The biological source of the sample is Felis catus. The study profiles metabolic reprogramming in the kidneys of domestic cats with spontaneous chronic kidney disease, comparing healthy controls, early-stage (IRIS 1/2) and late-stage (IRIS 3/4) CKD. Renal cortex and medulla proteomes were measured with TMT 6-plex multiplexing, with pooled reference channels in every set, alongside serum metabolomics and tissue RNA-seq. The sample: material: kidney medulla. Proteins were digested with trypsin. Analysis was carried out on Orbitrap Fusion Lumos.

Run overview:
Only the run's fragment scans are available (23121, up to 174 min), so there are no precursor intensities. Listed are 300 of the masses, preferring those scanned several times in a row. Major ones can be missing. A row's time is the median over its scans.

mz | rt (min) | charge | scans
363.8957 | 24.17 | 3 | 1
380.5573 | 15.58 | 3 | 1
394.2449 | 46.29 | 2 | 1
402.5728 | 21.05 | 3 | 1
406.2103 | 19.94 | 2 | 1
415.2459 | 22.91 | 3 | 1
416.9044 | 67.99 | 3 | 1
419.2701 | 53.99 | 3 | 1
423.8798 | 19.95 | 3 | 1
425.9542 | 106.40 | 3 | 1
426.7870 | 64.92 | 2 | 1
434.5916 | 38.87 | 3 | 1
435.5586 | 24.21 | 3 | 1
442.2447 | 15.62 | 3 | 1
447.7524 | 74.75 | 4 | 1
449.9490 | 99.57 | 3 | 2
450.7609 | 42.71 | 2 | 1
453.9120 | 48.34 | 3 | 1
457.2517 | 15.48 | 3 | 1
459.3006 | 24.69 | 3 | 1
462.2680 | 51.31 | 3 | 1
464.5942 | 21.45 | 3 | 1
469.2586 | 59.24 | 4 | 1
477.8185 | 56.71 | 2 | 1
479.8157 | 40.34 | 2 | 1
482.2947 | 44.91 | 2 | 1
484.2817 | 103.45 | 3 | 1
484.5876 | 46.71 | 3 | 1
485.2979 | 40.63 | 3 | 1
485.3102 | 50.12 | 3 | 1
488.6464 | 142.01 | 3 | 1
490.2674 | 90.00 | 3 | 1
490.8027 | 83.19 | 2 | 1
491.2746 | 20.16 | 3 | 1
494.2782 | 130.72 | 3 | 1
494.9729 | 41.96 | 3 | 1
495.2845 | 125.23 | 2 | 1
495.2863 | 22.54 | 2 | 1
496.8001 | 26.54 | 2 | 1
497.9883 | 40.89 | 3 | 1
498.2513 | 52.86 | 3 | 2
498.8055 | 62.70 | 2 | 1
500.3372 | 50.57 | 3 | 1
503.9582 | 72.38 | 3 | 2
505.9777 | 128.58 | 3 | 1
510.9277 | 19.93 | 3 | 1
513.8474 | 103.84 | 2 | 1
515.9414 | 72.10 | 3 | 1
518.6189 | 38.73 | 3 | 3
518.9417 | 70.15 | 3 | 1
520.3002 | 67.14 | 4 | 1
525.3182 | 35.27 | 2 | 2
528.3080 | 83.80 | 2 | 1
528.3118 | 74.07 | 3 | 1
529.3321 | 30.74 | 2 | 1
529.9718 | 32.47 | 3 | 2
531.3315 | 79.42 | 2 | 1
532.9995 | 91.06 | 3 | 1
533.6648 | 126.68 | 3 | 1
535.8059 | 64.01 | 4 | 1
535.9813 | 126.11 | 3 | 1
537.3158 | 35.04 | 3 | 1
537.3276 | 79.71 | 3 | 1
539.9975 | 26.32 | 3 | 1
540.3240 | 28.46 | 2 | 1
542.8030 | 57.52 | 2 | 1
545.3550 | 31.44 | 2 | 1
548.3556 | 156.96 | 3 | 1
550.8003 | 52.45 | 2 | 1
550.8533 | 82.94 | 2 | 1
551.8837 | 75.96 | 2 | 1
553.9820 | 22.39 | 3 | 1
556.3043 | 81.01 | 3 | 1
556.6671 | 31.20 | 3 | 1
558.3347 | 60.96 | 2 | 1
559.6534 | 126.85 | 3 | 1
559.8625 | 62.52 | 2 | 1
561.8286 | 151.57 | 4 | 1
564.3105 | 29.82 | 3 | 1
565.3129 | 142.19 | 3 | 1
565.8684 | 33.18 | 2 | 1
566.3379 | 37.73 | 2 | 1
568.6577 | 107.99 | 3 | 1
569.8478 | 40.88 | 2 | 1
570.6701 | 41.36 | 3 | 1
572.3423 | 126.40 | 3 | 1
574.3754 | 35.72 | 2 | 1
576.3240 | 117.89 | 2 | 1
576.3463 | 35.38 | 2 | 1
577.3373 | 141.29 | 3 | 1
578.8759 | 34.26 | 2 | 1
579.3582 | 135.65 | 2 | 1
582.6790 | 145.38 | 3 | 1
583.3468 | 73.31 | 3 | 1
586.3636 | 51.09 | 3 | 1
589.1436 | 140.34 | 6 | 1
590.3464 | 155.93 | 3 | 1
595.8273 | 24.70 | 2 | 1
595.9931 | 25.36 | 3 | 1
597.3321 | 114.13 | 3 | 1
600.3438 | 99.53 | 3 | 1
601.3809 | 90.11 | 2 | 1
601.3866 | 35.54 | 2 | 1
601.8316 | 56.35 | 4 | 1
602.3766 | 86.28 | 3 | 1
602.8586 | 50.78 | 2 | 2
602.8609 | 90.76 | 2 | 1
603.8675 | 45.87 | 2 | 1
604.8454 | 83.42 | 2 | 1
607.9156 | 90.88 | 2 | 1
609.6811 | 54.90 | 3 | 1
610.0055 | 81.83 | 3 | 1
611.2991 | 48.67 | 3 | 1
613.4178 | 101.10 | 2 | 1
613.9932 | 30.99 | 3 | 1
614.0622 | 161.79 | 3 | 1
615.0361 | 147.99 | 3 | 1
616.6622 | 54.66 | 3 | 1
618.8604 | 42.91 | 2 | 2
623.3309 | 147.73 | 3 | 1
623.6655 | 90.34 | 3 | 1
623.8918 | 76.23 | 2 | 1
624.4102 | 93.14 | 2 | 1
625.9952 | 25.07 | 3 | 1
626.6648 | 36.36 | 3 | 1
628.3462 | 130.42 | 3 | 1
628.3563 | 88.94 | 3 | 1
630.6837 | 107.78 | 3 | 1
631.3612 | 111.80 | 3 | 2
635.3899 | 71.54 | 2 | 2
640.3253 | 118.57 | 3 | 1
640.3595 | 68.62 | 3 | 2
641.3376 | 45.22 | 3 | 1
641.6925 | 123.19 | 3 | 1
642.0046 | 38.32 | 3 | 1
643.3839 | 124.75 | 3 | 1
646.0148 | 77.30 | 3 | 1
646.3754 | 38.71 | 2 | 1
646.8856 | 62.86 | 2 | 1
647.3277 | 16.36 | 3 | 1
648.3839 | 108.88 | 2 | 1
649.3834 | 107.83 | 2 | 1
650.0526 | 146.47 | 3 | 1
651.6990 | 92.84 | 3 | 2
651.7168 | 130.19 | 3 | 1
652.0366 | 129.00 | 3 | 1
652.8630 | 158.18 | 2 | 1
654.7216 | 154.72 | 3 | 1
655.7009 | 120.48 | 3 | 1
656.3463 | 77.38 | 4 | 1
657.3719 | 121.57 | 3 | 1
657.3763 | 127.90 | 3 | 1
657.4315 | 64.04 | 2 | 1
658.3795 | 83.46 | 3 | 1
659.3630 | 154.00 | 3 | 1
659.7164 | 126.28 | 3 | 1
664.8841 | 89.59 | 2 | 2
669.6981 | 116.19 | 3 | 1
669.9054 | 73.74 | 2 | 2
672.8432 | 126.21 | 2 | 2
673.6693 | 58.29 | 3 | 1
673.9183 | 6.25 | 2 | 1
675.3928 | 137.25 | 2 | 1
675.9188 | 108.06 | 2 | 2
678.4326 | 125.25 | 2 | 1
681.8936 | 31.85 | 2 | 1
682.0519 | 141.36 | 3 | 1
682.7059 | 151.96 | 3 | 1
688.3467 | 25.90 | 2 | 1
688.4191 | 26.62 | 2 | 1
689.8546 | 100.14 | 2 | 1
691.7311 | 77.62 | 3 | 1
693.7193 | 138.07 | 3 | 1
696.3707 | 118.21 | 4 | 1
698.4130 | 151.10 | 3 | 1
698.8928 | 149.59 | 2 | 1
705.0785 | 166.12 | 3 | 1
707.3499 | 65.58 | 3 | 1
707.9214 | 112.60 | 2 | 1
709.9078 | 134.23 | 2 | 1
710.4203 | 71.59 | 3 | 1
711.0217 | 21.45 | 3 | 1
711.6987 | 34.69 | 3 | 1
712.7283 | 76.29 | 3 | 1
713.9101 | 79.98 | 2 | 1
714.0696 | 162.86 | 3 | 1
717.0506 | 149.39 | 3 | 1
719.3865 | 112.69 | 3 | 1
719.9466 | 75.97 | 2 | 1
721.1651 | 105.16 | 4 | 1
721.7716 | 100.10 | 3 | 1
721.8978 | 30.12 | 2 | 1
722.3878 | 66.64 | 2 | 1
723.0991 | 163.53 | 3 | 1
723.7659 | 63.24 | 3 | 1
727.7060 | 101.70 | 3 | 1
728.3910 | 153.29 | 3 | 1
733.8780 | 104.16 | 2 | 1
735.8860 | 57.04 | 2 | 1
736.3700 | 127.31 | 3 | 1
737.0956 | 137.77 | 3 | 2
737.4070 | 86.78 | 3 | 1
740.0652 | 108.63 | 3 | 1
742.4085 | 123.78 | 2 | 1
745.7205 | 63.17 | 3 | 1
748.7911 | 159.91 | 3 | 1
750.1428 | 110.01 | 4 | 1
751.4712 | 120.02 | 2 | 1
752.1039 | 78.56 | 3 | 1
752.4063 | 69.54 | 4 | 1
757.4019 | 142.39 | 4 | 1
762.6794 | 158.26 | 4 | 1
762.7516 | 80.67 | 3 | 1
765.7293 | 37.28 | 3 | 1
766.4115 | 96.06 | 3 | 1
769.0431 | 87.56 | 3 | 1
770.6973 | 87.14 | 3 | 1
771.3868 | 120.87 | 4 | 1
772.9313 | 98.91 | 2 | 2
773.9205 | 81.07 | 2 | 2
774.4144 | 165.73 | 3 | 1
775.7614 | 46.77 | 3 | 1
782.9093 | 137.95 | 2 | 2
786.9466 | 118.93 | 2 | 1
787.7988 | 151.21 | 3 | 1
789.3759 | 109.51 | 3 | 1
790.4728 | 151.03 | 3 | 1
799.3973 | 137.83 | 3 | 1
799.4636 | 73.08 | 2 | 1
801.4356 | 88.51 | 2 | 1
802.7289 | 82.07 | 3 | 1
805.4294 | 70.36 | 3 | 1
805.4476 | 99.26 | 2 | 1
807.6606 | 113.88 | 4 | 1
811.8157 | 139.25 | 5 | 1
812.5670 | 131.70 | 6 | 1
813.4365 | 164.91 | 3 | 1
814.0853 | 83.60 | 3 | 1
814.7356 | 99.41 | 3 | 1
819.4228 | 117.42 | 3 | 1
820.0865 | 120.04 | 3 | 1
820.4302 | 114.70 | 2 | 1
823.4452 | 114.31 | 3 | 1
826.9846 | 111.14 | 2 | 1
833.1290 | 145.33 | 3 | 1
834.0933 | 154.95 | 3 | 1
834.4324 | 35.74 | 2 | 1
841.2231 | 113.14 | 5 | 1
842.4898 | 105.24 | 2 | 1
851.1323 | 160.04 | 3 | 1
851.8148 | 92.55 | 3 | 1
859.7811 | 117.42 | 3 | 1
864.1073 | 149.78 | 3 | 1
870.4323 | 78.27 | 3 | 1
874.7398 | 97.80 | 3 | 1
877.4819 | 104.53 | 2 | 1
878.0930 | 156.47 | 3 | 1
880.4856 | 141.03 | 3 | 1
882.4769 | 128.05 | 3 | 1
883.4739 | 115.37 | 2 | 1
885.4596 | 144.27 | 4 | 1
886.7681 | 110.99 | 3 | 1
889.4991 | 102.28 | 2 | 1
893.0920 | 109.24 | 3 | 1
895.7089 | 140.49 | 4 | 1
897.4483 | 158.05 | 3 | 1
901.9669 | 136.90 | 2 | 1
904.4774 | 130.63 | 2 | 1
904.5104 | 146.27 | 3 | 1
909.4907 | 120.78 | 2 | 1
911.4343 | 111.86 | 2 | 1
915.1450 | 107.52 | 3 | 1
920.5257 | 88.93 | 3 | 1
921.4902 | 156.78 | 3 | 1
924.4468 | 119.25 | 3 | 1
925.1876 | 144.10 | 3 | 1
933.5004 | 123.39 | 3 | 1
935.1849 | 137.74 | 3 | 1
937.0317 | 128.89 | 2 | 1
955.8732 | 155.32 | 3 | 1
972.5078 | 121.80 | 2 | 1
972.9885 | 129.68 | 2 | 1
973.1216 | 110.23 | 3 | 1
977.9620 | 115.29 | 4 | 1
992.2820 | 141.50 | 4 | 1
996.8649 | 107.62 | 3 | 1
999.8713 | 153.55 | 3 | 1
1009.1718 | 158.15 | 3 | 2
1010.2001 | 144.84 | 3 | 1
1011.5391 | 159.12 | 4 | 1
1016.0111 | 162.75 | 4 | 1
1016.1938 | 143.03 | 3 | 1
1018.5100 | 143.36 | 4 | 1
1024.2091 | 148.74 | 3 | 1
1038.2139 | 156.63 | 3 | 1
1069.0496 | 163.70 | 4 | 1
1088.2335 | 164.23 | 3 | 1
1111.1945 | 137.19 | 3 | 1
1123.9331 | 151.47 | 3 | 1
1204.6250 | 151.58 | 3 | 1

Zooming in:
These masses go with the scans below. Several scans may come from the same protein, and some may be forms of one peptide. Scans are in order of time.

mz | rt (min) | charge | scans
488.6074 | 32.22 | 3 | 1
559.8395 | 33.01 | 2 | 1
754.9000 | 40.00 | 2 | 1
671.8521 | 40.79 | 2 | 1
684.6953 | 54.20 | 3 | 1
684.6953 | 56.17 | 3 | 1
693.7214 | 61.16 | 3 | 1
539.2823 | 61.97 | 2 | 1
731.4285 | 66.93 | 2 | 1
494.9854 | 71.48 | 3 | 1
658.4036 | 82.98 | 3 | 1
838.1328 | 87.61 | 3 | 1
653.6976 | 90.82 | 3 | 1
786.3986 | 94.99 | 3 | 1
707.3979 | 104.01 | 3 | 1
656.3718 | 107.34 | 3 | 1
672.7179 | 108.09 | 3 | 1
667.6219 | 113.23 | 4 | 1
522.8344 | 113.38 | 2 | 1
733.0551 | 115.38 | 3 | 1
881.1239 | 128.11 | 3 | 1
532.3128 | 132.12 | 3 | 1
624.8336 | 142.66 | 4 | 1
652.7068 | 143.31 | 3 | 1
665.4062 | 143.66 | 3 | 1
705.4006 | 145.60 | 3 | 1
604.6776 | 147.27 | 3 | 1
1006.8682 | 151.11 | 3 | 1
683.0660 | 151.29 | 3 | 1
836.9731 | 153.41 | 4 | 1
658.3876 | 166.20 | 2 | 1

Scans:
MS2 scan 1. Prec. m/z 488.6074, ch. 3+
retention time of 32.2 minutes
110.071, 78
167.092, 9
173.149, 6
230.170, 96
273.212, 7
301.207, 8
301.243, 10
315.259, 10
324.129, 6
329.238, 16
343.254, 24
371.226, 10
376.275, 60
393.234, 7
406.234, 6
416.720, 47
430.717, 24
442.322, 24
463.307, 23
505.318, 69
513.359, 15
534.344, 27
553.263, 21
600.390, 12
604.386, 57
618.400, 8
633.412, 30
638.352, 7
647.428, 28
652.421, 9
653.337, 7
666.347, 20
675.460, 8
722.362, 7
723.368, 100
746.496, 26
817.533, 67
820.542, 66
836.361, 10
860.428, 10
Peptide candidates:
1. [TMT6plex]-YC[Carbamidomethyl]LGHVEK[TMT6plex] [confident, 99%]
Protein: Phosphomannomutase (PMM2, A0ABI7WP65)
Matched peaks: 110.071 = imm. H, 230.170 = intact tag, 371.226 = y4²⁺, 376.275 = y1, 393.234 = b1, 430.717 = b5²⁺, 505.318 = y2, 553.263 = b2, 604.386 = y3, 638.352 = a3, 666.347 = b3, 723.368 = b4, 860.428 = b5

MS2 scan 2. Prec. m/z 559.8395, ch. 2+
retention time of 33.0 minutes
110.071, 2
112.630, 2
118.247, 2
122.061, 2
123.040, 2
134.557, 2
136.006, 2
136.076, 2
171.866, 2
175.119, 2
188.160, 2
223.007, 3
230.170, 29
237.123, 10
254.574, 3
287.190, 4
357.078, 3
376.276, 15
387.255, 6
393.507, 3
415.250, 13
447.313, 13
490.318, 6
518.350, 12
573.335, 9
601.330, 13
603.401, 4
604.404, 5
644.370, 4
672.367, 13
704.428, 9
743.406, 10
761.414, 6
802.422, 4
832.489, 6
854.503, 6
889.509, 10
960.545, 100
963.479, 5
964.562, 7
Peptide candidates:
1. [TMT6plex]-GGAWAAK[TMT6plex] [confident, 99%]
Protein: Serum amyloid A protein (SAA1, P19707)
Matched peaks: 230.170 = intact tag, 287.190 = b1, 376.276 = y1, 387.255 = a3, 415.250 = b3, 447.313 = y2, 518.350 = y3, 573.335 = a4, 601.330 = b4, 644.370 = a5, 672.367 = b5, 704.428 = y4, 743.406 = b6, 832.489 = y6

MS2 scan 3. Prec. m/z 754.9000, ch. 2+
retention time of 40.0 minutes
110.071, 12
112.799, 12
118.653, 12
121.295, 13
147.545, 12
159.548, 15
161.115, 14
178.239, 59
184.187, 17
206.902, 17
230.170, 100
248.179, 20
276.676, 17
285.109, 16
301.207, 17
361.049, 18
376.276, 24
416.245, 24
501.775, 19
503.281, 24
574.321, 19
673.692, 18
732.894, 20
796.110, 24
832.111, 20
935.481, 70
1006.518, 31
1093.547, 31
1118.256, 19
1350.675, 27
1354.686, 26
Peptide candidates:
1. [TMT6plex]-WSAPSGASC[Carbamidomethyl]K[TMT6plex] [fairly confident, 90%]
Protein: Peroxisomal bifunctional enzyme (EHHADH, A0ABI8A615)
Matched peaks: 230.170 = intact tag, 376.276 = y1, 416.245 = b1, 503.281 = b2, 574.321 = b3, 935.481 = y7, 1006.518 = y8, 1093.547 = y9

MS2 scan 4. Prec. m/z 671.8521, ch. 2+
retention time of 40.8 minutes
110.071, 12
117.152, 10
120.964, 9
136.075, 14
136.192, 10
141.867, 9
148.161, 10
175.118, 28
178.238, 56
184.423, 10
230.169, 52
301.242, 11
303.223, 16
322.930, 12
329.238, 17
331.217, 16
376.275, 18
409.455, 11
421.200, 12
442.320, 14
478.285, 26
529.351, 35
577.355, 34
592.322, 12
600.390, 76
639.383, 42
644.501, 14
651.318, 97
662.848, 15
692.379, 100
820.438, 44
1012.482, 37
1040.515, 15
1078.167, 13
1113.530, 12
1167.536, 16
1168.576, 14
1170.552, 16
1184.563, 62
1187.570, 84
Peptide candidates:
1. [TMT6plex]-TFVDQYGQR [confident, 99%]
Protein: Calbindin (CALB1, A0ABI7YN78)
Matched peaks: 136.075 = imm. Y, 175.118 = y1, 230.169 = intact tag, 303.223 = a1, 331.217 = b1, 478.285 = b2, 577.355 = b3, 651.318 = y5, 662.848 = precursor-H2O²⁺, 692.379 = b4, 820.438 = b5, 1012.482 = y8, 1040.515 = b7, 1168.576 = b8

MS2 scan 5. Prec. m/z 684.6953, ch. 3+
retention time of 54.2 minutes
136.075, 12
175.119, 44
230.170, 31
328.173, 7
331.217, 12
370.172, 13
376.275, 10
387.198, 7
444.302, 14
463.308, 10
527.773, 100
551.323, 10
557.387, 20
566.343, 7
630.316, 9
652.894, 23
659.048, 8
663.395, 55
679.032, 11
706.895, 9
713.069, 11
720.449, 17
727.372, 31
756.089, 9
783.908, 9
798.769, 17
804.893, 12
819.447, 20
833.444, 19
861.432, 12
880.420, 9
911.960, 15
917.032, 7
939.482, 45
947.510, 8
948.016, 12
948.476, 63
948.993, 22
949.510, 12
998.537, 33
Peptide candidates:
1. [TMT6plex]-TIIYGN[Deamidated]NYRPSGVPDR [tentative, 50%]
2. [TMT6plex]-TIIYGNN[Deamidated]YRPSGVPDR [tentative, 40%]
Protein: Ig lambda variable (A0A291NH67)
Matched peaks for the leading candidate: 136.075 = imm. Y, 175.119 = y1, 230.170 = intact tag, 331.217 = b1, 370.172 = y3-NH3, 387.198 = y3, 444.302 = b2, 557.387 = b3, 630.316 = y6, 720.449 = b4, 727.372 = y7, 783.908 = b12²⁺, 804.893 = y14²⁺, 833.444 = b13²⁺, 861.432 = y15²⁺, 939.482 = b15²⁺

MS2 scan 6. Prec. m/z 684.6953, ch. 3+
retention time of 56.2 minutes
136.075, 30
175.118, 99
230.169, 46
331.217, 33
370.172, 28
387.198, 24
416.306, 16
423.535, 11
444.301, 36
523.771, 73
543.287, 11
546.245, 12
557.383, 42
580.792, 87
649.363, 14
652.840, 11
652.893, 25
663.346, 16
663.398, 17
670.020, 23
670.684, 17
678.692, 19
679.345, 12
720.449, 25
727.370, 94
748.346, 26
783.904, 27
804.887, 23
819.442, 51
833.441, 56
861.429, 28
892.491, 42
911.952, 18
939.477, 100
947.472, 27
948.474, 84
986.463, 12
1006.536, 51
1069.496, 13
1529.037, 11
Peptide candidates:
1. [TMT6plex]-TIIYGN[Deamidated]NYRPSGVPDR [fairly confident, 95%]
Protein: Ig lambda variable (A0A291NH67)
Matched peaks: 136.075 = imm. Y, 175.118 = y1, 230.169 = intact tag, 331.217 = b1, 370.172 = y3-NH3, 387.198 = y3, 416.306 = a2, 444.301 = b2, 523.771 = y9²⁺, 543.287 = y5, 557.383 = b3, 580.792 = y10²⁺, 663.346 = b9²⁺, 678.692 = precursor-H2O³⁺, 720.449 = b4, 727.370 = y7, 748.346 = y13²⁺, 783.904 = b12²⁺, 804.887 = y14²⁺, 833.441 = b13²⁺, 861.429 = y15²⁺, 892.491 = b6, 939.477 = b15²⁺, 1006.536 = b7

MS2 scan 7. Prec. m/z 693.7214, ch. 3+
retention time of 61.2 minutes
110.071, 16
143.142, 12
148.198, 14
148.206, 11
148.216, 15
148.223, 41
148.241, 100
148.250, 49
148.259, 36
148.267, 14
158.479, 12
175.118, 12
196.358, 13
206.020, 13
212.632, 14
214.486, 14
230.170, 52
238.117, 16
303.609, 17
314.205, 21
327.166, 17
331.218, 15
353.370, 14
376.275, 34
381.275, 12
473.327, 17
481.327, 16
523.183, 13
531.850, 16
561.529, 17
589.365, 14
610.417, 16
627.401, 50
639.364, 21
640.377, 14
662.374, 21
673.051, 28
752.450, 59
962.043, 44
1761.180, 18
Peptide candidates:
1. [TMT6plex]-TPPNIPSAAAESSPGPK[TMT6plex] [fairly confident, 90%]
Protein: Deoxynucleoside triphosphate triphosphohydrolase SAMHD1 (SAMHD1, M3WHZ0)
Matched peaks: 230.170 = intact tag, 314.205 = y4²⁺, 327.166 = int. PSAA, 331.218 = b1, 376.275 = y1, 473.327 = y2, 627.401 = y4, 639.364 = b4, 752.450 = b5

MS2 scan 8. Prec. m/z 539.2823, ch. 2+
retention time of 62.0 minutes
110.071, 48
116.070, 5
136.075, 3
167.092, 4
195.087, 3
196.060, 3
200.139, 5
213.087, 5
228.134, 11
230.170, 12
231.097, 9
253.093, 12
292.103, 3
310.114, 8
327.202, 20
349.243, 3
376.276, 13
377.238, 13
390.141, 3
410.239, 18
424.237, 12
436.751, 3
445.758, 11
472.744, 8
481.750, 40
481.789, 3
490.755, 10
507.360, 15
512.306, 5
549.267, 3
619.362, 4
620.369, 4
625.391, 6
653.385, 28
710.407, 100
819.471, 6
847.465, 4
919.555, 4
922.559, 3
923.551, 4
Peptide candidates:
1. [TMT6plex]-FYIGHDP [confident, 98%]
Protein: NADH dehydrogenase [ubiquinone] 1 alpha subcomplex subunit 6 (NDUFA6, A0ABI7ZHZ0)
Matched peaks: 110.071 = imm. H, 116.070 = y1, 136.075 = imm. Y, 167.092 = int. GH-CO, 195.087 = int. GH, 213.087 = y2-H2O, 230.170 = intact tag, 231.097 = y2, 253.093 = int. HD, 310.114 = int. GHD, 349.243 = a1, 377.238 = b1, 424.237 = b5²⁺, 472.744 = b6-H2O²⁺, 481.750 = b6²⁺, 512.306 = a2, 625.391 = a3, 653.385 = b3, 710.407 = b4, 819.471 = a5, 847.465 = b5

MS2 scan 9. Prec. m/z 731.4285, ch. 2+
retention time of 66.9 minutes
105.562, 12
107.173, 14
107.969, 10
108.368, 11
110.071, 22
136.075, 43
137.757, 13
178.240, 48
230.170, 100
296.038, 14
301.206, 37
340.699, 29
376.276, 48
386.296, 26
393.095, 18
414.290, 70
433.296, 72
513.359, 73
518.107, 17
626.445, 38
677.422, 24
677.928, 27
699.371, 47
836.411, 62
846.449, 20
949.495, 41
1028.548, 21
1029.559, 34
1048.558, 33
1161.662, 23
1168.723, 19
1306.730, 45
Peptide candidates:
1. [TMT6plex]-AIVIC[Carbamidomethyl]GADGK[TMT6plex] [confident, 99%]
Protein: Peroxisomal bifunctional enzyme (EHHADH, A0ABI8A615)
Matched peaks: 230.170 = intact tag, 301.206 = b1, 376.276 = y1, 386.296 = a2, 414.290 = b2, 433.296 = y2, 513.359 = b3, 626.445 = b4, 836.411 = y6, 949.495 = y7, 1029.559 = b8, 1048.558 = y8

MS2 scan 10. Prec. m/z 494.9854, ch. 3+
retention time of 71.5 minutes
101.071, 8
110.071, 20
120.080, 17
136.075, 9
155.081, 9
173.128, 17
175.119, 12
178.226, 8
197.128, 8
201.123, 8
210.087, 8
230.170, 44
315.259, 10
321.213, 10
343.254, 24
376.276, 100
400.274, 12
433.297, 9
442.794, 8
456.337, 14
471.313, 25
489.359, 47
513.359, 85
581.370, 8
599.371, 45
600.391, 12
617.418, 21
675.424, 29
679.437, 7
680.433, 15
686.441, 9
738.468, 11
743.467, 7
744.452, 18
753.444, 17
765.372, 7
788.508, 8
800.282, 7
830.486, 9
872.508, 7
Peptide candidates:
1. [TMT6plex]-AVAQPGLQLK[TMT6plex] [confident, 99%]
Protein: Thrombospondin 3 (THBS3, A0ABI7WZL3)
Matched peaks: 101.071 = imm. Q, 230.170 = intact tag, 376.276 = y1, 400.274 = b2, 442.794 = y6²⁺, 471.313 = b3, 489.359 = y2, 599.371 = b4, 600.391 = y3-NH3, 617.418 = y3, 753.444 = b6

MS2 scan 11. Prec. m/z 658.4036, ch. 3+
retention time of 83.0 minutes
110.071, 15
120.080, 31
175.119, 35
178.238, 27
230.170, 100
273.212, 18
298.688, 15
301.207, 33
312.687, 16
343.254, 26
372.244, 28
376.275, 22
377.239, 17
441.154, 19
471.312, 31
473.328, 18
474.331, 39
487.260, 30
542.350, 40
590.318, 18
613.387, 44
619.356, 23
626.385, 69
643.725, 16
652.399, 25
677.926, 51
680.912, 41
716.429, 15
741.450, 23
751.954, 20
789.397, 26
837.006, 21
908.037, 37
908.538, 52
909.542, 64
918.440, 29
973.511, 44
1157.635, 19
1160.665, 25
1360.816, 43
Peptide candidates:
1. [TMT6plex]-AAVAAPTSVK[TMT6plex]PIFSR [confident, 99%]
Protein: NADH dehydrogenase [ubiquinone] 1 alpha subcomplex subunit 6 (NDUFA6, A0ABI7ZHZ0)
Matched peaks: 120.080 = imm. F, 175.119 = y1, 230.170 = intact tag, 273.212 = a1, 301.207 = b1, 372.244 = b2, 471.312 = b3, 542.350 = b4, 613.387 = b5, 619.356 = y5, 652.399 = precursor-H2O³⁺, 677.926 = b10²⁺, 680.912 = y10²⁺, 716.429 = y11²⁺, 751.954 = y12²⁺, 837.006 = y14²⁺, 1360.816 = y10

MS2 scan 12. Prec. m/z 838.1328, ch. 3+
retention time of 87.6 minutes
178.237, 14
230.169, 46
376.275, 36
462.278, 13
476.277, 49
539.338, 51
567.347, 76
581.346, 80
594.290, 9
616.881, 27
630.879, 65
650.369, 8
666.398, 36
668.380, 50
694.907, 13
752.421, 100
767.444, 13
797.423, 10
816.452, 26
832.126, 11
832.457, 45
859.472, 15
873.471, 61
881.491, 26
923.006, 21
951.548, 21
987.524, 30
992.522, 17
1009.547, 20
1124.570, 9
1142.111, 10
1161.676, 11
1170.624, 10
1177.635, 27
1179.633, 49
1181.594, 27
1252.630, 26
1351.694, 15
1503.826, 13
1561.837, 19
Peptide candidates:
1. [TMT6plex]-GC[Carbamidomethyl]FK[TMT6plex]PIVAGDQNVEYK[TMT6plex] [confident, 99%]
Protein: LIM zinc-binding domain-containing protein (FHL1, A0ABI7WN21)
Matched peaks: 230.169 = intact tag, 376.275 = y1, 476.277 = b4²⁺, 539.338 = y2, 581.346 = b6²⁺, 594.290 = b3, 630.879 = b7²⁺, 650.369 = y3-H2O, 666.398 = b8²⁺, 668.380 = y3, 694.907 = b9²⁺, 752.421 = b10²⁺, 767.444 = y4, 816.452 = b11²⁺, 832.126 = precursor-H2O³⁺, 832.457 = precursor-NH3³⁺, 873.471 = b12²⁺, 881.491 = y5, 923.006 = b13²⁺, 951.548 = b4, 987.524 = b14²⁺, 992.522 = y6-NH3, 1009.547 = y6, 1124.570 = y7, 1161.676 = b6, 1181.594 = y8, 1252.630 = y9, 1351.694 = y10, 1503.826 = b10, 1561.837 = y12

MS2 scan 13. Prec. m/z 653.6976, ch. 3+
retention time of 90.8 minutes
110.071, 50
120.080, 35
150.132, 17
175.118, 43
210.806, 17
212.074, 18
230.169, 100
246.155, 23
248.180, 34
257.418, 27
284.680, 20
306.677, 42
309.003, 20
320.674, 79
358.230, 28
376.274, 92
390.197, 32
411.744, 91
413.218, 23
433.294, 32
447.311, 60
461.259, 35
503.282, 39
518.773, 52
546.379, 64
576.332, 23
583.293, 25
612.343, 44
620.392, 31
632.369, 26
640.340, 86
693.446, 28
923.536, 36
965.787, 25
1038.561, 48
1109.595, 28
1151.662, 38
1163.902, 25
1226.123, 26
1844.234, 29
Peptide candidates:
1. [TMT6plex]-C[Carbamidomethyl]LHPLAN[Deamidated]ETFVAK[TMT6plex] [confident, 99%]
Protein: LIM zinc-binding domain-containing protein (FHL1, A0ABI7WN21)
Matched peaks: 110.071 = imm. H, 120.080 = imm. F, 230.169 = intact tag, 320.674 = b3²⁺, 376.274 = y1, 390.197 = b1, 447.311 = y2, 461.259 = b6²⁺, 503.282 = b2, 518.773 = b7²⁺, 546.379 = y3, 583.293 = b8²⁺, 612.343 = a3, 640.340 = b3, 693.446 = y4, 923.536 = y6, 1038.561 = y7, 1109.595 = y8

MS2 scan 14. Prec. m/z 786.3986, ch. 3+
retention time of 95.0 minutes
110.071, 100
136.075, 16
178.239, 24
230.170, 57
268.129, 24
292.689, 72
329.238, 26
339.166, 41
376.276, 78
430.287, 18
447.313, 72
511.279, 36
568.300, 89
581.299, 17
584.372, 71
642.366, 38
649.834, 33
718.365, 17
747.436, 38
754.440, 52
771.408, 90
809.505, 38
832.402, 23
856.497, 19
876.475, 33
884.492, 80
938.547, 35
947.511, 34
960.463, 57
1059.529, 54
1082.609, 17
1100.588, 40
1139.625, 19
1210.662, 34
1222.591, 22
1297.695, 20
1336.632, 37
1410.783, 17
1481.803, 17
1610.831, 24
Peptide candidates:
1. [TMT6plex]-VTPDELHNYVQNHFTSAR [confident, 99%]
Protein: Ubiquinol-cytochrome c reductase core protein 2 (UQCRC2, A0ABI7YQ76)
Matched peaks: 110.071 = imm. H, 136.075 = imm. Y, 230.170 = intact tag, 329.238 = b1, 430.287 = b2, 511.279 = b7²⁺, 568.300 = b8²⁺, 581.299 = y5, 642.366 = b4, 649.834 = b9²⁺, 718.365 = y6, 771.408 = b5, 832.402 = y7, 856.497 = a6, 884.492 = b6, 960.463 = y8, 1059.529 = y9, 1222.591 = y10, 1336.632 = y11

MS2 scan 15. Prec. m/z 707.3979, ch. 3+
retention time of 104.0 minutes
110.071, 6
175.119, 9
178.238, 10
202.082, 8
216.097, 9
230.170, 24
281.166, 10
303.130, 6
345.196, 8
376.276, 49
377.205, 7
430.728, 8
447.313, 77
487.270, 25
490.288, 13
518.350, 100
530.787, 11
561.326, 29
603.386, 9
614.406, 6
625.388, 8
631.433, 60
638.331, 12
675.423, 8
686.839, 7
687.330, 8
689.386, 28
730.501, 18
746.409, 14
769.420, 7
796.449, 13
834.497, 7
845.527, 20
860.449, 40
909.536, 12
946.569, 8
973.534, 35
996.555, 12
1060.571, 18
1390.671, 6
Peptide candidates:
1. [TMT6plex]-M[Oxidation]IAQGNLSNTDVLAAK[TMT6plex] [confident, 99%]
Protein: Ubiquinol-cytochrome c reductase core protein 2 (UQCRC2, A0ABI7YQ76)
Matched peaks: 202.082 = int. SN, 216.097 = int. NT, 230.170 = intact tag, 303.130 = int. SNT, 376.276 = y1, 377.205 = b1, 447.313 = y2, 490.288 = b2, 518.350 = y3, 561.326 = b3, 614.406 = y4-NH3, 625.388 = b4-CH4SO, 631.433 = y4, 689.386 = b4, 730.501 = y5, 746.409 = b5, 796.449 = b6-CH4SO, 845.527 = y6, 860.449 = b6, 909.536 = b7-CH4SO, 946.569 = y7, 973.534 = b7, 1060.571 = b8, 1390.671 = b11

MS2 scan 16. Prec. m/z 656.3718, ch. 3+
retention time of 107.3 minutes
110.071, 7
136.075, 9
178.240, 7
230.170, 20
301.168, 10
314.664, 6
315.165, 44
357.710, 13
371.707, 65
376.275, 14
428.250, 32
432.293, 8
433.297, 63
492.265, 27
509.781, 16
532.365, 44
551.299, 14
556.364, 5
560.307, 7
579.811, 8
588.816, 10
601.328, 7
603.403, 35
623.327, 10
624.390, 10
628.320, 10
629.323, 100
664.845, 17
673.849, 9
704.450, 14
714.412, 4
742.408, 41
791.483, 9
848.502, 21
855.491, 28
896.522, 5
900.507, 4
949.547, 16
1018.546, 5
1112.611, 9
Peptide candidates:
1. [TMT6plex]-FDHILYTGSTAVGK[TMT6plex] [confident, 99%]
Protein: Aldehyde dehydrogenase (ALDH3A2, A0ABI7XY13)
Matched peaks: 110.071 = imm. H, 136.075 = imm. Y, 230.170 = intact tag, 315.165 = b3²⁺, 371.707 = b4²⁺, 376.275 = y1, 428.250 = b5²⁺, 433.297 = y2, 492.265 = b2, 509.781 = b6²⁺, 532.365 = y3, 551.299 = b7-H2O²⁺, 560.307 = b7²⁺, 579.811 = b8-H2O²⁺, 588.816 = b8²⁺, 601.328 = a3, 603.403 = y4, 623.327 = b9-H2O²⁺, 629.323 = b3, 673.849 = b10-H2O²⁺, 704.450 = y5, 714.412 = a4, 742.408 = b4, 791.483 = y6, 848.502 = y7, 855.491 = b5, 949.547 = y8, 1018.546 = b6, 1112.611 = y9

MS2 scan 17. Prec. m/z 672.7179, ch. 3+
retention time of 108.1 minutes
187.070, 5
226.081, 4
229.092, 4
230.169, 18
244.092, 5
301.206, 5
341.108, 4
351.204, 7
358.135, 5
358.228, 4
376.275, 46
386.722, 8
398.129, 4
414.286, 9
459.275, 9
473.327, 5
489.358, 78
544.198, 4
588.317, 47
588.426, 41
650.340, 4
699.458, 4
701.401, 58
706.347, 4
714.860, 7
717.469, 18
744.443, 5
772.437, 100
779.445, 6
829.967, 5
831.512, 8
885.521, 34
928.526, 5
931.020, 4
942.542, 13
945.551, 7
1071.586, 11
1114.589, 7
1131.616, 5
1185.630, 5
Peptide candidates:
1. [TMT6plex]-TQELLAEVQGLGDGK[TMT6plex] [leaning, 65%]
2. [TMT6plex]-TQELALEVQGLGDGK[TMT6plex] [doubtful, 20%]
Protein: Pleckstrin homology domain containing O1 (PLEKHO1, A0ABI8AB85), if the peptide is right
Matched peaks for the leading candidate: 230.169 = intact tag, 351.204 = y5-NH3²⁺, 376.275 = y1, 459.275 = b2, 588.317 = b3, 701.401 = b4, 885.521 = b6, 1114.589 = y9-NH3, 1131.616 = y9, 1185.630 = y10-NH3

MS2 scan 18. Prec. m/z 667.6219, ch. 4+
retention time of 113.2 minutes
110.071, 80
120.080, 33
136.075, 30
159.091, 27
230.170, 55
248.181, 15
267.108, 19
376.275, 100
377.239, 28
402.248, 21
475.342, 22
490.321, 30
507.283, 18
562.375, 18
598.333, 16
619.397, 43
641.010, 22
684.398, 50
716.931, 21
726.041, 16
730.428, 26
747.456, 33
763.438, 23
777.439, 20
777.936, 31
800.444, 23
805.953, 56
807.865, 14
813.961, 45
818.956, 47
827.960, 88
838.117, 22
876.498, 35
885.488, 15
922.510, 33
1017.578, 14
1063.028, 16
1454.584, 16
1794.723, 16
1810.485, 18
Peptide candidates:
1. [TMT6plex]-FIPLARPDVEWTHEQGSVK[TMT6plex] [confident, 99%]
Protein: Deoxynucleoside triphosphate triphosphohydrolase SAMHD1 (SAMHD1, M3WHZ0)
Matched peaks: 110.071 = imm. H, 120.080 = imm. F, 159.091 = imm. W, 230.170 = intact tag, 267.108 = int. HE, 376.275 = y1, 377.239 = b1, 475.342 = y2, 490.321 = b2, 507.283 = y7²⁺, 562.375 = y3, 619.397 = y4, 641.010 = b14³⁺, 684.398 = b10²⁺, 730.428 = y5-NH3, 747.456 = y5, 777.439 = b11²⁺, 777.936 = b11²⁺ 13C, 818.956 = b12-H2O²⁺, 827.960 = b12²⁺, 876.498 = y6

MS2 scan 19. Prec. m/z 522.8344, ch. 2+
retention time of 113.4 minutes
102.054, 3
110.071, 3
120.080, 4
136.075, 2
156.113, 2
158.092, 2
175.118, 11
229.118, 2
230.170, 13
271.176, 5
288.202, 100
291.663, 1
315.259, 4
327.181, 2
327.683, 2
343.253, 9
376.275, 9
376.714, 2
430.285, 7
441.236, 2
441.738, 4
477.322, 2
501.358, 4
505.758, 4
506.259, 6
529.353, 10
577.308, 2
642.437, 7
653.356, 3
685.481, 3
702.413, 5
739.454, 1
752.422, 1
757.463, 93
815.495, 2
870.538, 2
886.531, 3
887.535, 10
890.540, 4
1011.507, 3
Peptide candidates:
1. [TMT6plex]-LSVLDLR [fairly confident, 85%]
2. something unlisted [doubtful, 15%]
Protein: Monocyte differentiation antigen CD14 (CD14, A0ABI8A484)
Matched peaks: 158.092 = y1-NH3, 175.118 = y1, 229.118 = int. LD, 230.170 = intact tag, 271.176 = y2-NH3, 288.202 = y2, 315.259 = a1, 343.253 = b1, 430.285 = b2, 501.358 = a3, 529.353 = b3, 642.437 = b4, 702.413 = y6, 739.454 = b5-H2O, 757.463 = b5

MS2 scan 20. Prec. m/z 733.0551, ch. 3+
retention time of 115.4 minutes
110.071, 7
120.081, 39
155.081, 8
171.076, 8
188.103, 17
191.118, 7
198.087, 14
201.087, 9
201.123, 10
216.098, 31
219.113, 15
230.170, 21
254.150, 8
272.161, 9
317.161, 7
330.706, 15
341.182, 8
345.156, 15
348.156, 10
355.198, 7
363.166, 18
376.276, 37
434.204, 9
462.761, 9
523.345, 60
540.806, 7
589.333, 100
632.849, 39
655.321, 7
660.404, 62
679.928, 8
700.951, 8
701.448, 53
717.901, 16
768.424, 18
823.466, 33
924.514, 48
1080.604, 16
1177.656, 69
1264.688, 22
Peptide candidates:
1. NTFAEVTGLSPGVTYHFK[TMT6plex] [confident, 99%]
Protein: Fibronectin (FN1, A0ABI7ZUC0)
Matched peaks: 110.071 = imm. H, 120.081 = imm. F, 155.081 = int. PG, 188.103 = a2, 191.118 = int. FA-CO, 198.087 = b2-H2O, 201.087 = int. AE, 201.123 = int. VT, 216.098 = b2, 219.113 = int. FA, 230.170 = intact tag, 254.150 = int. PGV, 272.161 = int. TGL, 330.706 = y3²⁺, 341.182 = int. SPGV, 345.156 = b3-H2O, 348.156 = int. FAE, 355.198 = int. GLSP, 363.166 = b3, 376.276 = y1, 434.204 = b4, 462.761 = y5²⁺, 523.345 = y2, 540.806 = y7²⁺, 589.333 = y8²⁺, 632.849 = y9²⁺, 655.321 = int. PGVTYH, 660.404 = y3, 717.901 = y11²⁺, 768.424 = y12²⁺, 823.466 = y4, 924.514 = y5, 1080.604 = y7, 1177.656 = y8, 1264.688 = y9

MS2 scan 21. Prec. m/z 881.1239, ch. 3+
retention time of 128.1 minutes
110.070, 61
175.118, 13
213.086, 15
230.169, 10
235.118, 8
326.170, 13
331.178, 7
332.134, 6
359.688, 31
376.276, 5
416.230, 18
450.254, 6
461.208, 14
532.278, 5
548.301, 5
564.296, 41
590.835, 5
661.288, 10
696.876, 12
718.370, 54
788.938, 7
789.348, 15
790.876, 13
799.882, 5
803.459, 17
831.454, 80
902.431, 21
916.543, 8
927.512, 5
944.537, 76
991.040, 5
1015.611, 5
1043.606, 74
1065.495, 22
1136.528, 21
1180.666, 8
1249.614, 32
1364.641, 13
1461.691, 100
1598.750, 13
Peptide candidates:
1. [TMT6plex]-GYNPGLLVHPDLAYLQAEGGGDR [confident, 99%]
Protein: Nuclear factor NF-kappa-B p105 subunit (NFKB1, A0ABI7YP10)
Matched peaks: 110.070 = imm. H, 175.118 = y1, 213.086 = int. PD, 230.169 = intact tag, 235.118 = int. HP, 326.170 = int. PDL, 450.254 = b2, 461.208 = y5, 564.296 = b3, 590.835 = b9²⁺, 661.288 = y7, 696.876 = b11²⁺, 718.370 = b5, 788.938 = b13²⁺, 789.348 = y8, 790.876 = y15-H2O²⁺, 799.882 = y15²⁺, 803.459 = a6, 831.454 = b6, 902.431 = y9, 916.543 = a7, 927.512 = b7-NH3, 944.537 = b7, 991.040 = b16²⁺, 1015.611 = a8, 1043.606 = b8, 1065.495 = y10, 1136.528 = y11, 1180.666 = b9, 1249.614 = y12, 1364.641 = y13, 1461.691 = y14, 1598.750 = y15

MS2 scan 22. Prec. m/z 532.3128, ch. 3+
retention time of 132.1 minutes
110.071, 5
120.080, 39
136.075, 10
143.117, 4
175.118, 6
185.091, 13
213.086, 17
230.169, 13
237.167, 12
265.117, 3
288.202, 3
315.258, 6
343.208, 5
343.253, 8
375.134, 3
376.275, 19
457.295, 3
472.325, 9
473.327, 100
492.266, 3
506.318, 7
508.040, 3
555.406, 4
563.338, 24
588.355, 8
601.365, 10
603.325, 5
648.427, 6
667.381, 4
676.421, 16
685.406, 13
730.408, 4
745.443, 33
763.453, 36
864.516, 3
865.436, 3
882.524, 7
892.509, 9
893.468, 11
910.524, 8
Peptide candidates:
1. [TMT6plex]-IYGISFPDPK[TMT6plex] [confident, 99%]
Protein: threonine--tRNA ligase (TARS1, A0ABI7Z6J8)
Matched peaks: 120.080 = imm. F, 136.075 = imm. Y, 185.091 = int. PD-CO, 213.086 = int. PD, 230.169 = intact tag, 237.167 = y2²⁺, 315.258 = a1, 343.208 = y4²⁺, 343.253 = b1, 376.275 = y1, 473.327 = y2, 506.318 = b2, 563.338 = b3, 588.355 = y3, 648.427 = a4, 676.421 = b4, 685.406 = y4, 745.443 = b5-H2O, 763.453 = b5, 882.524 = a6, 892.509 = b6-H2O, 910.524 = b6

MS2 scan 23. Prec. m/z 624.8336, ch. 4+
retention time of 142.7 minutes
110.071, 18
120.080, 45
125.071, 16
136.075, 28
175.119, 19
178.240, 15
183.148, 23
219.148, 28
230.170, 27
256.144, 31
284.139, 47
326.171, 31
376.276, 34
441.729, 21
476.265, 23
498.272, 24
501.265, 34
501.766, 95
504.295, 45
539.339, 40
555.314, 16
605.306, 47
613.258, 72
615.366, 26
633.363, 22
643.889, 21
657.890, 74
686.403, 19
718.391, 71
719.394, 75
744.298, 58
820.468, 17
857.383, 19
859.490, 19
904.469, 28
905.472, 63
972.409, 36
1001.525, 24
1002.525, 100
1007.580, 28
Peptide candidates:
1. LDGNHLK[TMT6plex]PPIPLDLMMC[Carbamidomethyl]FR [fairly confident, 90%]
Protein: LRRNT domain-containing protein (PRELP, A0ABI7XYS0)
Matched peaks: 110.071 = imm. H, 120.080 = imm. F, 175.119 = y1, 230.170 = intact tag, 326.171 = int. PLD, 504.295 = b7²⁺, 613.258 = y4, 633.363 = int. PPIPLD, 657.890 = b10²⁺, 744.298 = y5, 820.468 = b13²⁺, 857.383 = y6, 972.409 = y7, 1007.580 = b7

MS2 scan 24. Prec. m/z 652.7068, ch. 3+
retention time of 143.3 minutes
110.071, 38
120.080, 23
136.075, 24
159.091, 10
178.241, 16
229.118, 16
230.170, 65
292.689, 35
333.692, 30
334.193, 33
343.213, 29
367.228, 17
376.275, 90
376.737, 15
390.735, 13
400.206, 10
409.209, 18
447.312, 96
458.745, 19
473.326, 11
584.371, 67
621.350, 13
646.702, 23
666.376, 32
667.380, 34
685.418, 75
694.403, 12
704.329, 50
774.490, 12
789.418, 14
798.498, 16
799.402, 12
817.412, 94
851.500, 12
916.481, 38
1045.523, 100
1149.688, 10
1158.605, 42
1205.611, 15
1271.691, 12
Peptide candidates:
1. [TMT6plex]-DEETLVELLTHAK[TMT6plex] [confident, 99%]
Protein: peptidyl-tRNA hydrolase (PTRH2, A0ABI7Z4W9)
Matched peaks: 110.071 = imm. H, 229.118 = int. VE, 230.170 = intact tag, 292.689 = y3²⁺, 343.213 = y4²⁺, 376.275 = y1, 447.312 = y2, 584.371 = y3, 646.702 = precursor-H2O³⁺, 685.418 = y4, 704.329 = b4, 789.418 = a5, 798.498 = y5, 799.402 = b5-H2O, 817.412 = b5, 916.481 = b6, 1045.523 = b7, 1158.605 = b8, 1271.691 = b9

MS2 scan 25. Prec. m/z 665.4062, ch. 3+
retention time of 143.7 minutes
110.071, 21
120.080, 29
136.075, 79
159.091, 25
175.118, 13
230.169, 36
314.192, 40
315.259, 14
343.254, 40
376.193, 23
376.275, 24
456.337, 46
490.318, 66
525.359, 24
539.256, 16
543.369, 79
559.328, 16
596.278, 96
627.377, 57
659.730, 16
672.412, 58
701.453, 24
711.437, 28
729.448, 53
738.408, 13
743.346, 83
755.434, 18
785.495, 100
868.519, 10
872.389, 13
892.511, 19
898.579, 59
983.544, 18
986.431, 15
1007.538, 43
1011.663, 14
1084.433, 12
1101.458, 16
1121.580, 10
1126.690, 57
Peptide candidates:
1. [TMT6plex]-LESLLLLDLQHNK[TMT6plex] [confident, 99%]
Protein: LRRNT domain-containing protein (PRELP, A0ABI7XYS0)
Matched peaks: 110.071 = imm. H, 230.169 = intact tag, 314.192 = y3²⁺, 315.259 = a1, 343.254 = b1, 376.275 = y1, 490.318 = y2, 559.328 = b3, 627.377 = y3, 659.730 = precursor-NH3³⁺, 672.412 = b4, 738.408 = y4-NH3, 755.434 = y4, 785.495 = b5, 868.519 = y5, 898.579 = b6, 983.544 = y6, 1011.663 = b7, 1126.690 = b8

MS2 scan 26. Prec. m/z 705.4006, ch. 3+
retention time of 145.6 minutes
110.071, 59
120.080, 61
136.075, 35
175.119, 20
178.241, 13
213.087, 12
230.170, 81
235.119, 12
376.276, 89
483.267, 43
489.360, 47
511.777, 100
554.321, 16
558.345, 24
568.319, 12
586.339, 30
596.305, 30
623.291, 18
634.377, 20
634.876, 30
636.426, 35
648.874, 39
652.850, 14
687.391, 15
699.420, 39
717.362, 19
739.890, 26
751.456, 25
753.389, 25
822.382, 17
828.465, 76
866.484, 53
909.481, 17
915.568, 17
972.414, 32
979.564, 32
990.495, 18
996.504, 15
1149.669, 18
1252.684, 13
Peptide candidates:
1. [TMT6plex]-ENLIEHGLLDDFLK[TMT6plex] [confident, 99%]
Protein: Pepsin A (LOC101080826, A0ABI7YDI5)
Matched peaks: 110.071 = imm. H, 120.080 = imm. F, 230.170 = intact tag, 376.276 = y1, 483.267 = b6²⁺, 489.360 = y2, 511.777 = b7²⁺, 558.345 = a3, 568.319 = b8²⁺, 586.339 = b3, 636.426 = y3, 699.420 = b4, 739.890 = b11²⁺, 751.456 = y4, 828.465 = b5, 866.484 = y5, 979.564 = y6, 1149.669 = y8

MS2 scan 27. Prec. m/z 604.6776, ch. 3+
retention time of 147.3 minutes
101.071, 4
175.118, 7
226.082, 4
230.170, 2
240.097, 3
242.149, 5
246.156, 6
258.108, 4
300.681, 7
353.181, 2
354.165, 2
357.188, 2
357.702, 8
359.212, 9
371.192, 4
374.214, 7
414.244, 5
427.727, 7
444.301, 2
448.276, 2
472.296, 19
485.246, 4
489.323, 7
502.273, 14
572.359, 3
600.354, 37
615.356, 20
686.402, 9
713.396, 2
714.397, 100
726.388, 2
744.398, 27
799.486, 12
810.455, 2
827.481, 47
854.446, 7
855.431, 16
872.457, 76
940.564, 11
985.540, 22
Peptide candidates:
1. [TMT6plex]-ELQNLIQELQQAR [confident, 99%]
Protein: Calbindin (CALB1, A0ABI7YN78)
Matched peaks: 101.071 = imm. Q, 175.118 = y1, 230.170 = intact tag, 240.097 = int. QE-H2O, 242.149 = int. LQ, 246.156 = y2, 258.108 = int. QE, 353.181 = int. IQE-H2O, 357.188 = y3-NH3, 359.212 = b1, 371.192 = int. IQE, 374.214 = y3, 427.727 = y7-H2O²⁺, 444.301 = a2, 472.296 = b2, 485.246 = y4-NH3, 502.273 = y4, 572.359 = a3, 600.354 = b3, 615.356 = y5, 686.402 = a4, 714.397 = b4, 726.388 = y6-H2O, 744.398 = y6, 799.486 = a5, 810.455 = b5-NH3, 827.481 = b5, 854.446 = y7-H2O, 855.431 = y7-NH3, 872.457 = y7, 940.564 = b6, 985.540 = y8

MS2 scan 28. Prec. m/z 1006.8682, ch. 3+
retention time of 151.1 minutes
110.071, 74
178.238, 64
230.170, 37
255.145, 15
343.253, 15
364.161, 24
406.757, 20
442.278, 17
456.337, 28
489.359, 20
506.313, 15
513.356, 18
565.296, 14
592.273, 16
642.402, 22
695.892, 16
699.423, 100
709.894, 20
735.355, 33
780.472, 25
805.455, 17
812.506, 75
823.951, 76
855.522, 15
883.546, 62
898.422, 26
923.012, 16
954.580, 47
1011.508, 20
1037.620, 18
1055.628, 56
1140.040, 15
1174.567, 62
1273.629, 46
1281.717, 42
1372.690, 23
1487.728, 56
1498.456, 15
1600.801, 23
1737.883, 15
Peptide candidates:
1. [TMT6plex]-ILGEGIAATPEHIDVVYLYGYGWPR [confident, 99%]
Protein: Peroxisomal bifunctional enzyme (EHHADH, A0ABI8A615)
Matched peaks: 110.071 = imm. H, 230.170 = intact tag, 255.145 = y2-NH3, 343.253 = b1, 364.161 = int. PEH, 456.337 = b2, 513.356 = b3, 592.273 = int. PEHID, 642.402 = b4, 699.423 = b5, 709.894 = b12²⁺, 735.355 = y6, 812.506 = b6, 823.951 = b14²⁺, 883.546 = b7, 898.422 = y7, 923.012 = b16²⁺, 954.580 = b8, 1011.508 = y8, 1037.620 = b9-H2O, 1055.628 = b9, 1174.567 = y9, 1273.629 = y10, 1281.717 = b11, 1372.690 = y11, 1487.728 = y12, 1600.801 = y13, 1737.883 = y14

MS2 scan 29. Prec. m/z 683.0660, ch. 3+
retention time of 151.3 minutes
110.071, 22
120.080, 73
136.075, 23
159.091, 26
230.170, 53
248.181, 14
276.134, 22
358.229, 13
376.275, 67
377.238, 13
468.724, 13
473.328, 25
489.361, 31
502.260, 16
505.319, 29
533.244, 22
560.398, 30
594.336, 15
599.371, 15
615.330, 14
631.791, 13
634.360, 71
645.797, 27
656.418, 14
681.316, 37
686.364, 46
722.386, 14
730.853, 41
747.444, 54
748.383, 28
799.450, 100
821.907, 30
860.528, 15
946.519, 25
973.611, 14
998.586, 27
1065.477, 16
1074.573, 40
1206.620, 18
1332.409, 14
Peptide candidates:
1. [TMT6plex]-QQEALFQLLIEEK[TMT6plex] [confident, 99%]
Protein: inositol-1,4-bisphosphate 1-phosphatase (INPP1, A0ABI7ZF94)
Matched peaks: 120.080 = imm. F, 230.170 = intact tag, 276.134 = int. FQ, 358.229 = b1, 376.275 = y1, 505.319 = y2, 615.330 = b3, 634.360 = y3, 686.364 = b4, 747.444 = y4, 799.450 = b5, 860.528 = y5, 946.519 = b6, 973.611 = y6, 1074.573 = b7

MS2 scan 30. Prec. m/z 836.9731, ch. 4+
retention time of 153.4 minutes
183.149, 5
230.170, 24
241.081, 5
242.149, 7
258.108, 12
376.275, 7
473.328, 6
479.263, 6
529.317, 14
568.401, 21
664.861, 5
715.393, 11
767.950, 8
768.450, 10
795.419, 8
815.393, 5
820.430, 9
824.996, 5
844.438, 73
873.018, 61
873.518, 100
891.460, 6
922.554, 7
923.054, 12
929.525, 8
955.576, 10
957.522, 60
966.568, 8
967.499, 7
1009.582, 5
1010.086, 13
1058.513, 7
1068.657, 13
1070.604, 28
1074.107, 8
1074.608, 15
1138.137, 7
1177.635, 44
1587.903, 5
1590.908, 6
Peptide candidates:
1. [TMT6plex]-IGEWELIQESSVPLK[TMT6plex]PLFGPGYTGIR [confident, 99%]
Protein: Triosephosphate isomerase (USP5, A0ABI7XRR2)
Matched peaks: 230.170 = intact tag, 242.149 = int. IQ, 258.108 = int. QE, 529.317 = b3, 568.401 = int. PLK[TMT6plex], 715.393 = b4, 767.950 = y12²⁺, 768.450 = y12²⁺ 13C, 820.430 = y8, 844.438 = b5, 873.018 = y14²⁺, 873.518 = y14²⁺ 13C, 922.554 = y15²⁺, 923.054 = y15²⁺ 13C, 929.525 = a6, 957.522 = b6, 967.499 = y9, 1009.582 = y17²⁺, 1070.604 = b7, 1074.107 = y18²⁺, 1074.608 = y18²⁺ 13C, 1138.137 = y19²⁺, 1177.635 = y11

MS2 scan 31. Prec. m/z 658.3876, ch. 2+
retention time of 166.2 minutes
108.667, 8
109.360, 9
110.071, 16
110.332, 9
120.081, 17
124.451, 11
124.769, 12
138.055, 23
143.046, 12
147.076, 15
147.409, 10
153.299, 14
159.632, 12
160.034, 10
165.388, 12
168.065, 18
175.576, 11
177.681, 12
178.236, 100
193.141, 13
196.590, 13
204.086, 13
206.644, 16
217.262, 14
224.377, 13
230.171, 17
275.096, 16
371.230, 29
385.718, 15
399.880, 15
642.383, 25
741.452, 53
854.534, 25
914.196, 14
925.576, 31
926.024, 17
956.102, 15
Peptide candidates:
1. [TMT6plex]-LMPAVLAMIQ [confident, 99%]
Protein: glutathione transferase (A0ABI7ZEN0)
Matched peaks: 147.076 = y1, 230.171 = intact tag, 642.383 = b4, 741.452 = b5, 854.534 = b6, 925.576 = b7

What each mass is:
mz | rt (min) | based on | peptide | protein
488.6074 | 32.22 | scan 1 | [TMT6plex]-YC[Carbamidomethyl]LGHVEK[TMT6plex] | PMM2
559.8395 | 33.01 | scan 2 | [TMT6plex]-GGAWAAK[TMT6plex] | SAA1
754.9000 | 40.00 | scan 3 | [TMT6plex]-WSAPSGASC[Carbamidomethyl]K[TMT6plex] | EHHADH
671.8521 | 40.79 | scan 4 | [TMT6plex]-TFVDQYGQR | CALB1
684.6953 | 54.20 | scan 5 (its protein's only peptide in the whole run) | [TMT6plex]-TIIYGN[Deamidated]NYRPSGVPDR (site uncertain) | Ig lambda variable (A0A291NH67) (rests on one peptide)
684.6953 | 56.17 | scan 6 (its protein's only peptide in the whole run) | [TMT6plex]-TIIYGN[Deamidated]NYRPSGVPDR | Ig lambda variable (A0A291NH67) (rests on one peptide)
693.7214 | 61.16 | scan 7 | [TMT6plex]-TPPNIPSAAAESSPGPK[TMT6plex] | SAMHD1
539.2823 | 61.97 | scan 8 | [TMT6plex]-FYIGHDP | NDUFA6
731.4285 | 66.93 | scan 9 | [TMT6plex]-AIVIC[Carbamidomethyl]GADGK[TMT6plex] | EHHADH
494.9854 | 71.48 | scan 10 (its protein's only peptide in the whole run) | [TMT6plex]-AVAQPGLQLK[TMT6plex] | THBS3 (rests on one peptide)
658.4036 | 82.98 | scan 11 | [TMT6plex]-AAVAAPTSVK[TMT6plex]PIFSR | NDUFA6
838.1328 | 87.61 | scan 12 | [TMT6plex]-GC[Carbamidomethyl]FK[TMT6plex]PIVAGDQNVEYK[TMT6plex] | FHL1
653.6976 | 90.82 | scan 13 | [TMT6plex]-C[Carbamidomethyl]LHPLAN[Deamidated]ETFVAK[TMT6plex] | FHL1
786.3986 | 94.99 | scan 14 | [TMT6plex]-VTPDELHNYVQNHFTSAR | UQCRC2
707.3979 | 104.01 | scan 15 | [TMT6plex]-M[Oxidation]IAQGNLSNTDVLAAK[TMT6plex] | UQCRC2
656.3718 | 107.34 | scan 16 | [TMT6plex]-FDHILYTGSTAVGK[TMT6plex] | ALDH3A2
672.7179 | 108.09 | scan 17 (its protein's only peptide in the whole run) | [TMT6plex]-TQELLAEVQGLGDGK[TMT6plex] (uncertain) | PLEKHO1, if the peptide is right (rests on one peptide)
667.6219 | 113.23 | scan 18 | [TMT6plex]-FIPLARPDVEWTHEQGSVK[TMT6plex] | SAMHD1
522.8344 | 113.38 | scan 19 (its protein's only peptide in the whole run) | [TMT6plex]-LSVLDLR | CD14 (rests on one peptide)
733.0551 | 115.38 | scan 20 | NTFAEVTGLSPGVTYHFK[TMT6plex] | FN1
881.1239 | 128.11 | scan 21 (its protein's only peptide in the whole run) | [TMT6plex]-GYNPGLLVHPDLAYLQAEGGGDR | NFKB1 (rests on one peptide)
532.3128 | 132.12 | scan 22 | [TMT6plex]-IYGISFPDPK[TMT6plex] | TARS1
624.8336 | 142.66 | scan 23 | LDGNHLK[TMT6plex]PPIPLDLMMC[Carbamidomethyl]FR | PRELP
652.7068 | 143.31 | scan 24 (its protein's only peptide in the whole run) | [TMT6plex]-DEETLVELLTHAK[TMT6plex] | PTRH2 (rests on one peptide)
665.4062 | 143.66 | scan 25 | [TMT6plex]-LESLLLLDLQHNK[TMT6plex] | PRELP
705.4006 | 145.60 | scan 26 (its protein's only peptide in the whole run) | [TMT6plex]-ENLIEHGLLDDFLK[TMT6plex] | Pepsin A (A0ABI7YDI5) (rests on one peptide)
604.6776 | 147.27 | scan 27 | [TMT6plex]-ELQNLIQELQQAR | CALB1
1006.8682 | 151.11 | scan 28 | [TMT6plex]-ILGEGIAATPEHIDVVYLYGYGWPR | EHHADH
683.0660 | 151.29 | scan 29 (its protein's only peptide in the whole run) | [TMT6plex]-QQEALFQLLIEEK[TMT6plex] | INPP1 (rests on one peptide)
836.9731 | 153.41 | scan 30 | [TMT6plex]-IGEWELIQESSVPLK[TMT6plex]PLFGPGYTGIR | USP5
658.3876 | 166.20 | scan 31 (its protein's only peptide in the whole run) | [TMT6plex]-LMPAVLAMIQ | glutathione transferase (A0ABI7ZEN0) (rests on one peptide)

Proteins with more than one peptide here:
- Scans 3, 9 and 28: 3 peptides of Peroxisomal bifunctional enzyme (EHHADH, A0ABI8A615). These scans cover residues 130-139, 364-373 and 717-741 of its 806 residues.
- Scans 4 and 27: 2 peptides of Calbindin (CALB1, A0ABI7YN78). These scans cover residues 35-47 and 60-68 of its 261 residues.
- Scans 7 and 18: 2 peptides of Deoxynucleoside triphosphate triphosphohydrolase SAMHD1 (SAMHD1, M3WHZ0). These scans cover residues 21-37 and 221-239 of its 627 residues.
- Scans 8 and 11: 2 peptides of NADH dehydrogenase [ubiquinone] 1 alpha subcomplex subunit 6 (NDUFA6, A0ABI7ZHZ0). These scans cover residues 9-23 and 122-128 of its 128 residues.
- Scans 12 and 13: 2 peptides of LIM zinc-binding domain-containing protein (FHL1, A0ABI7WN21). These scans cover residues 117-129 and 149-164 of its 326 residues.
- Scans 14 and 15: 2 peptides of Ubiquinol-cytochrome c reductase core protein 2 (UQCRC2, A0ABI7YQ76). These scans cover residues 200-217 and 360-375 of its 453 residues.
- Scans 23 and 25: 2 peptides of LRRNT domain-containing protein (PRELP, A0ABI7XYS0). These scans cover residues 191-203 and 354-372 of its 379 residues.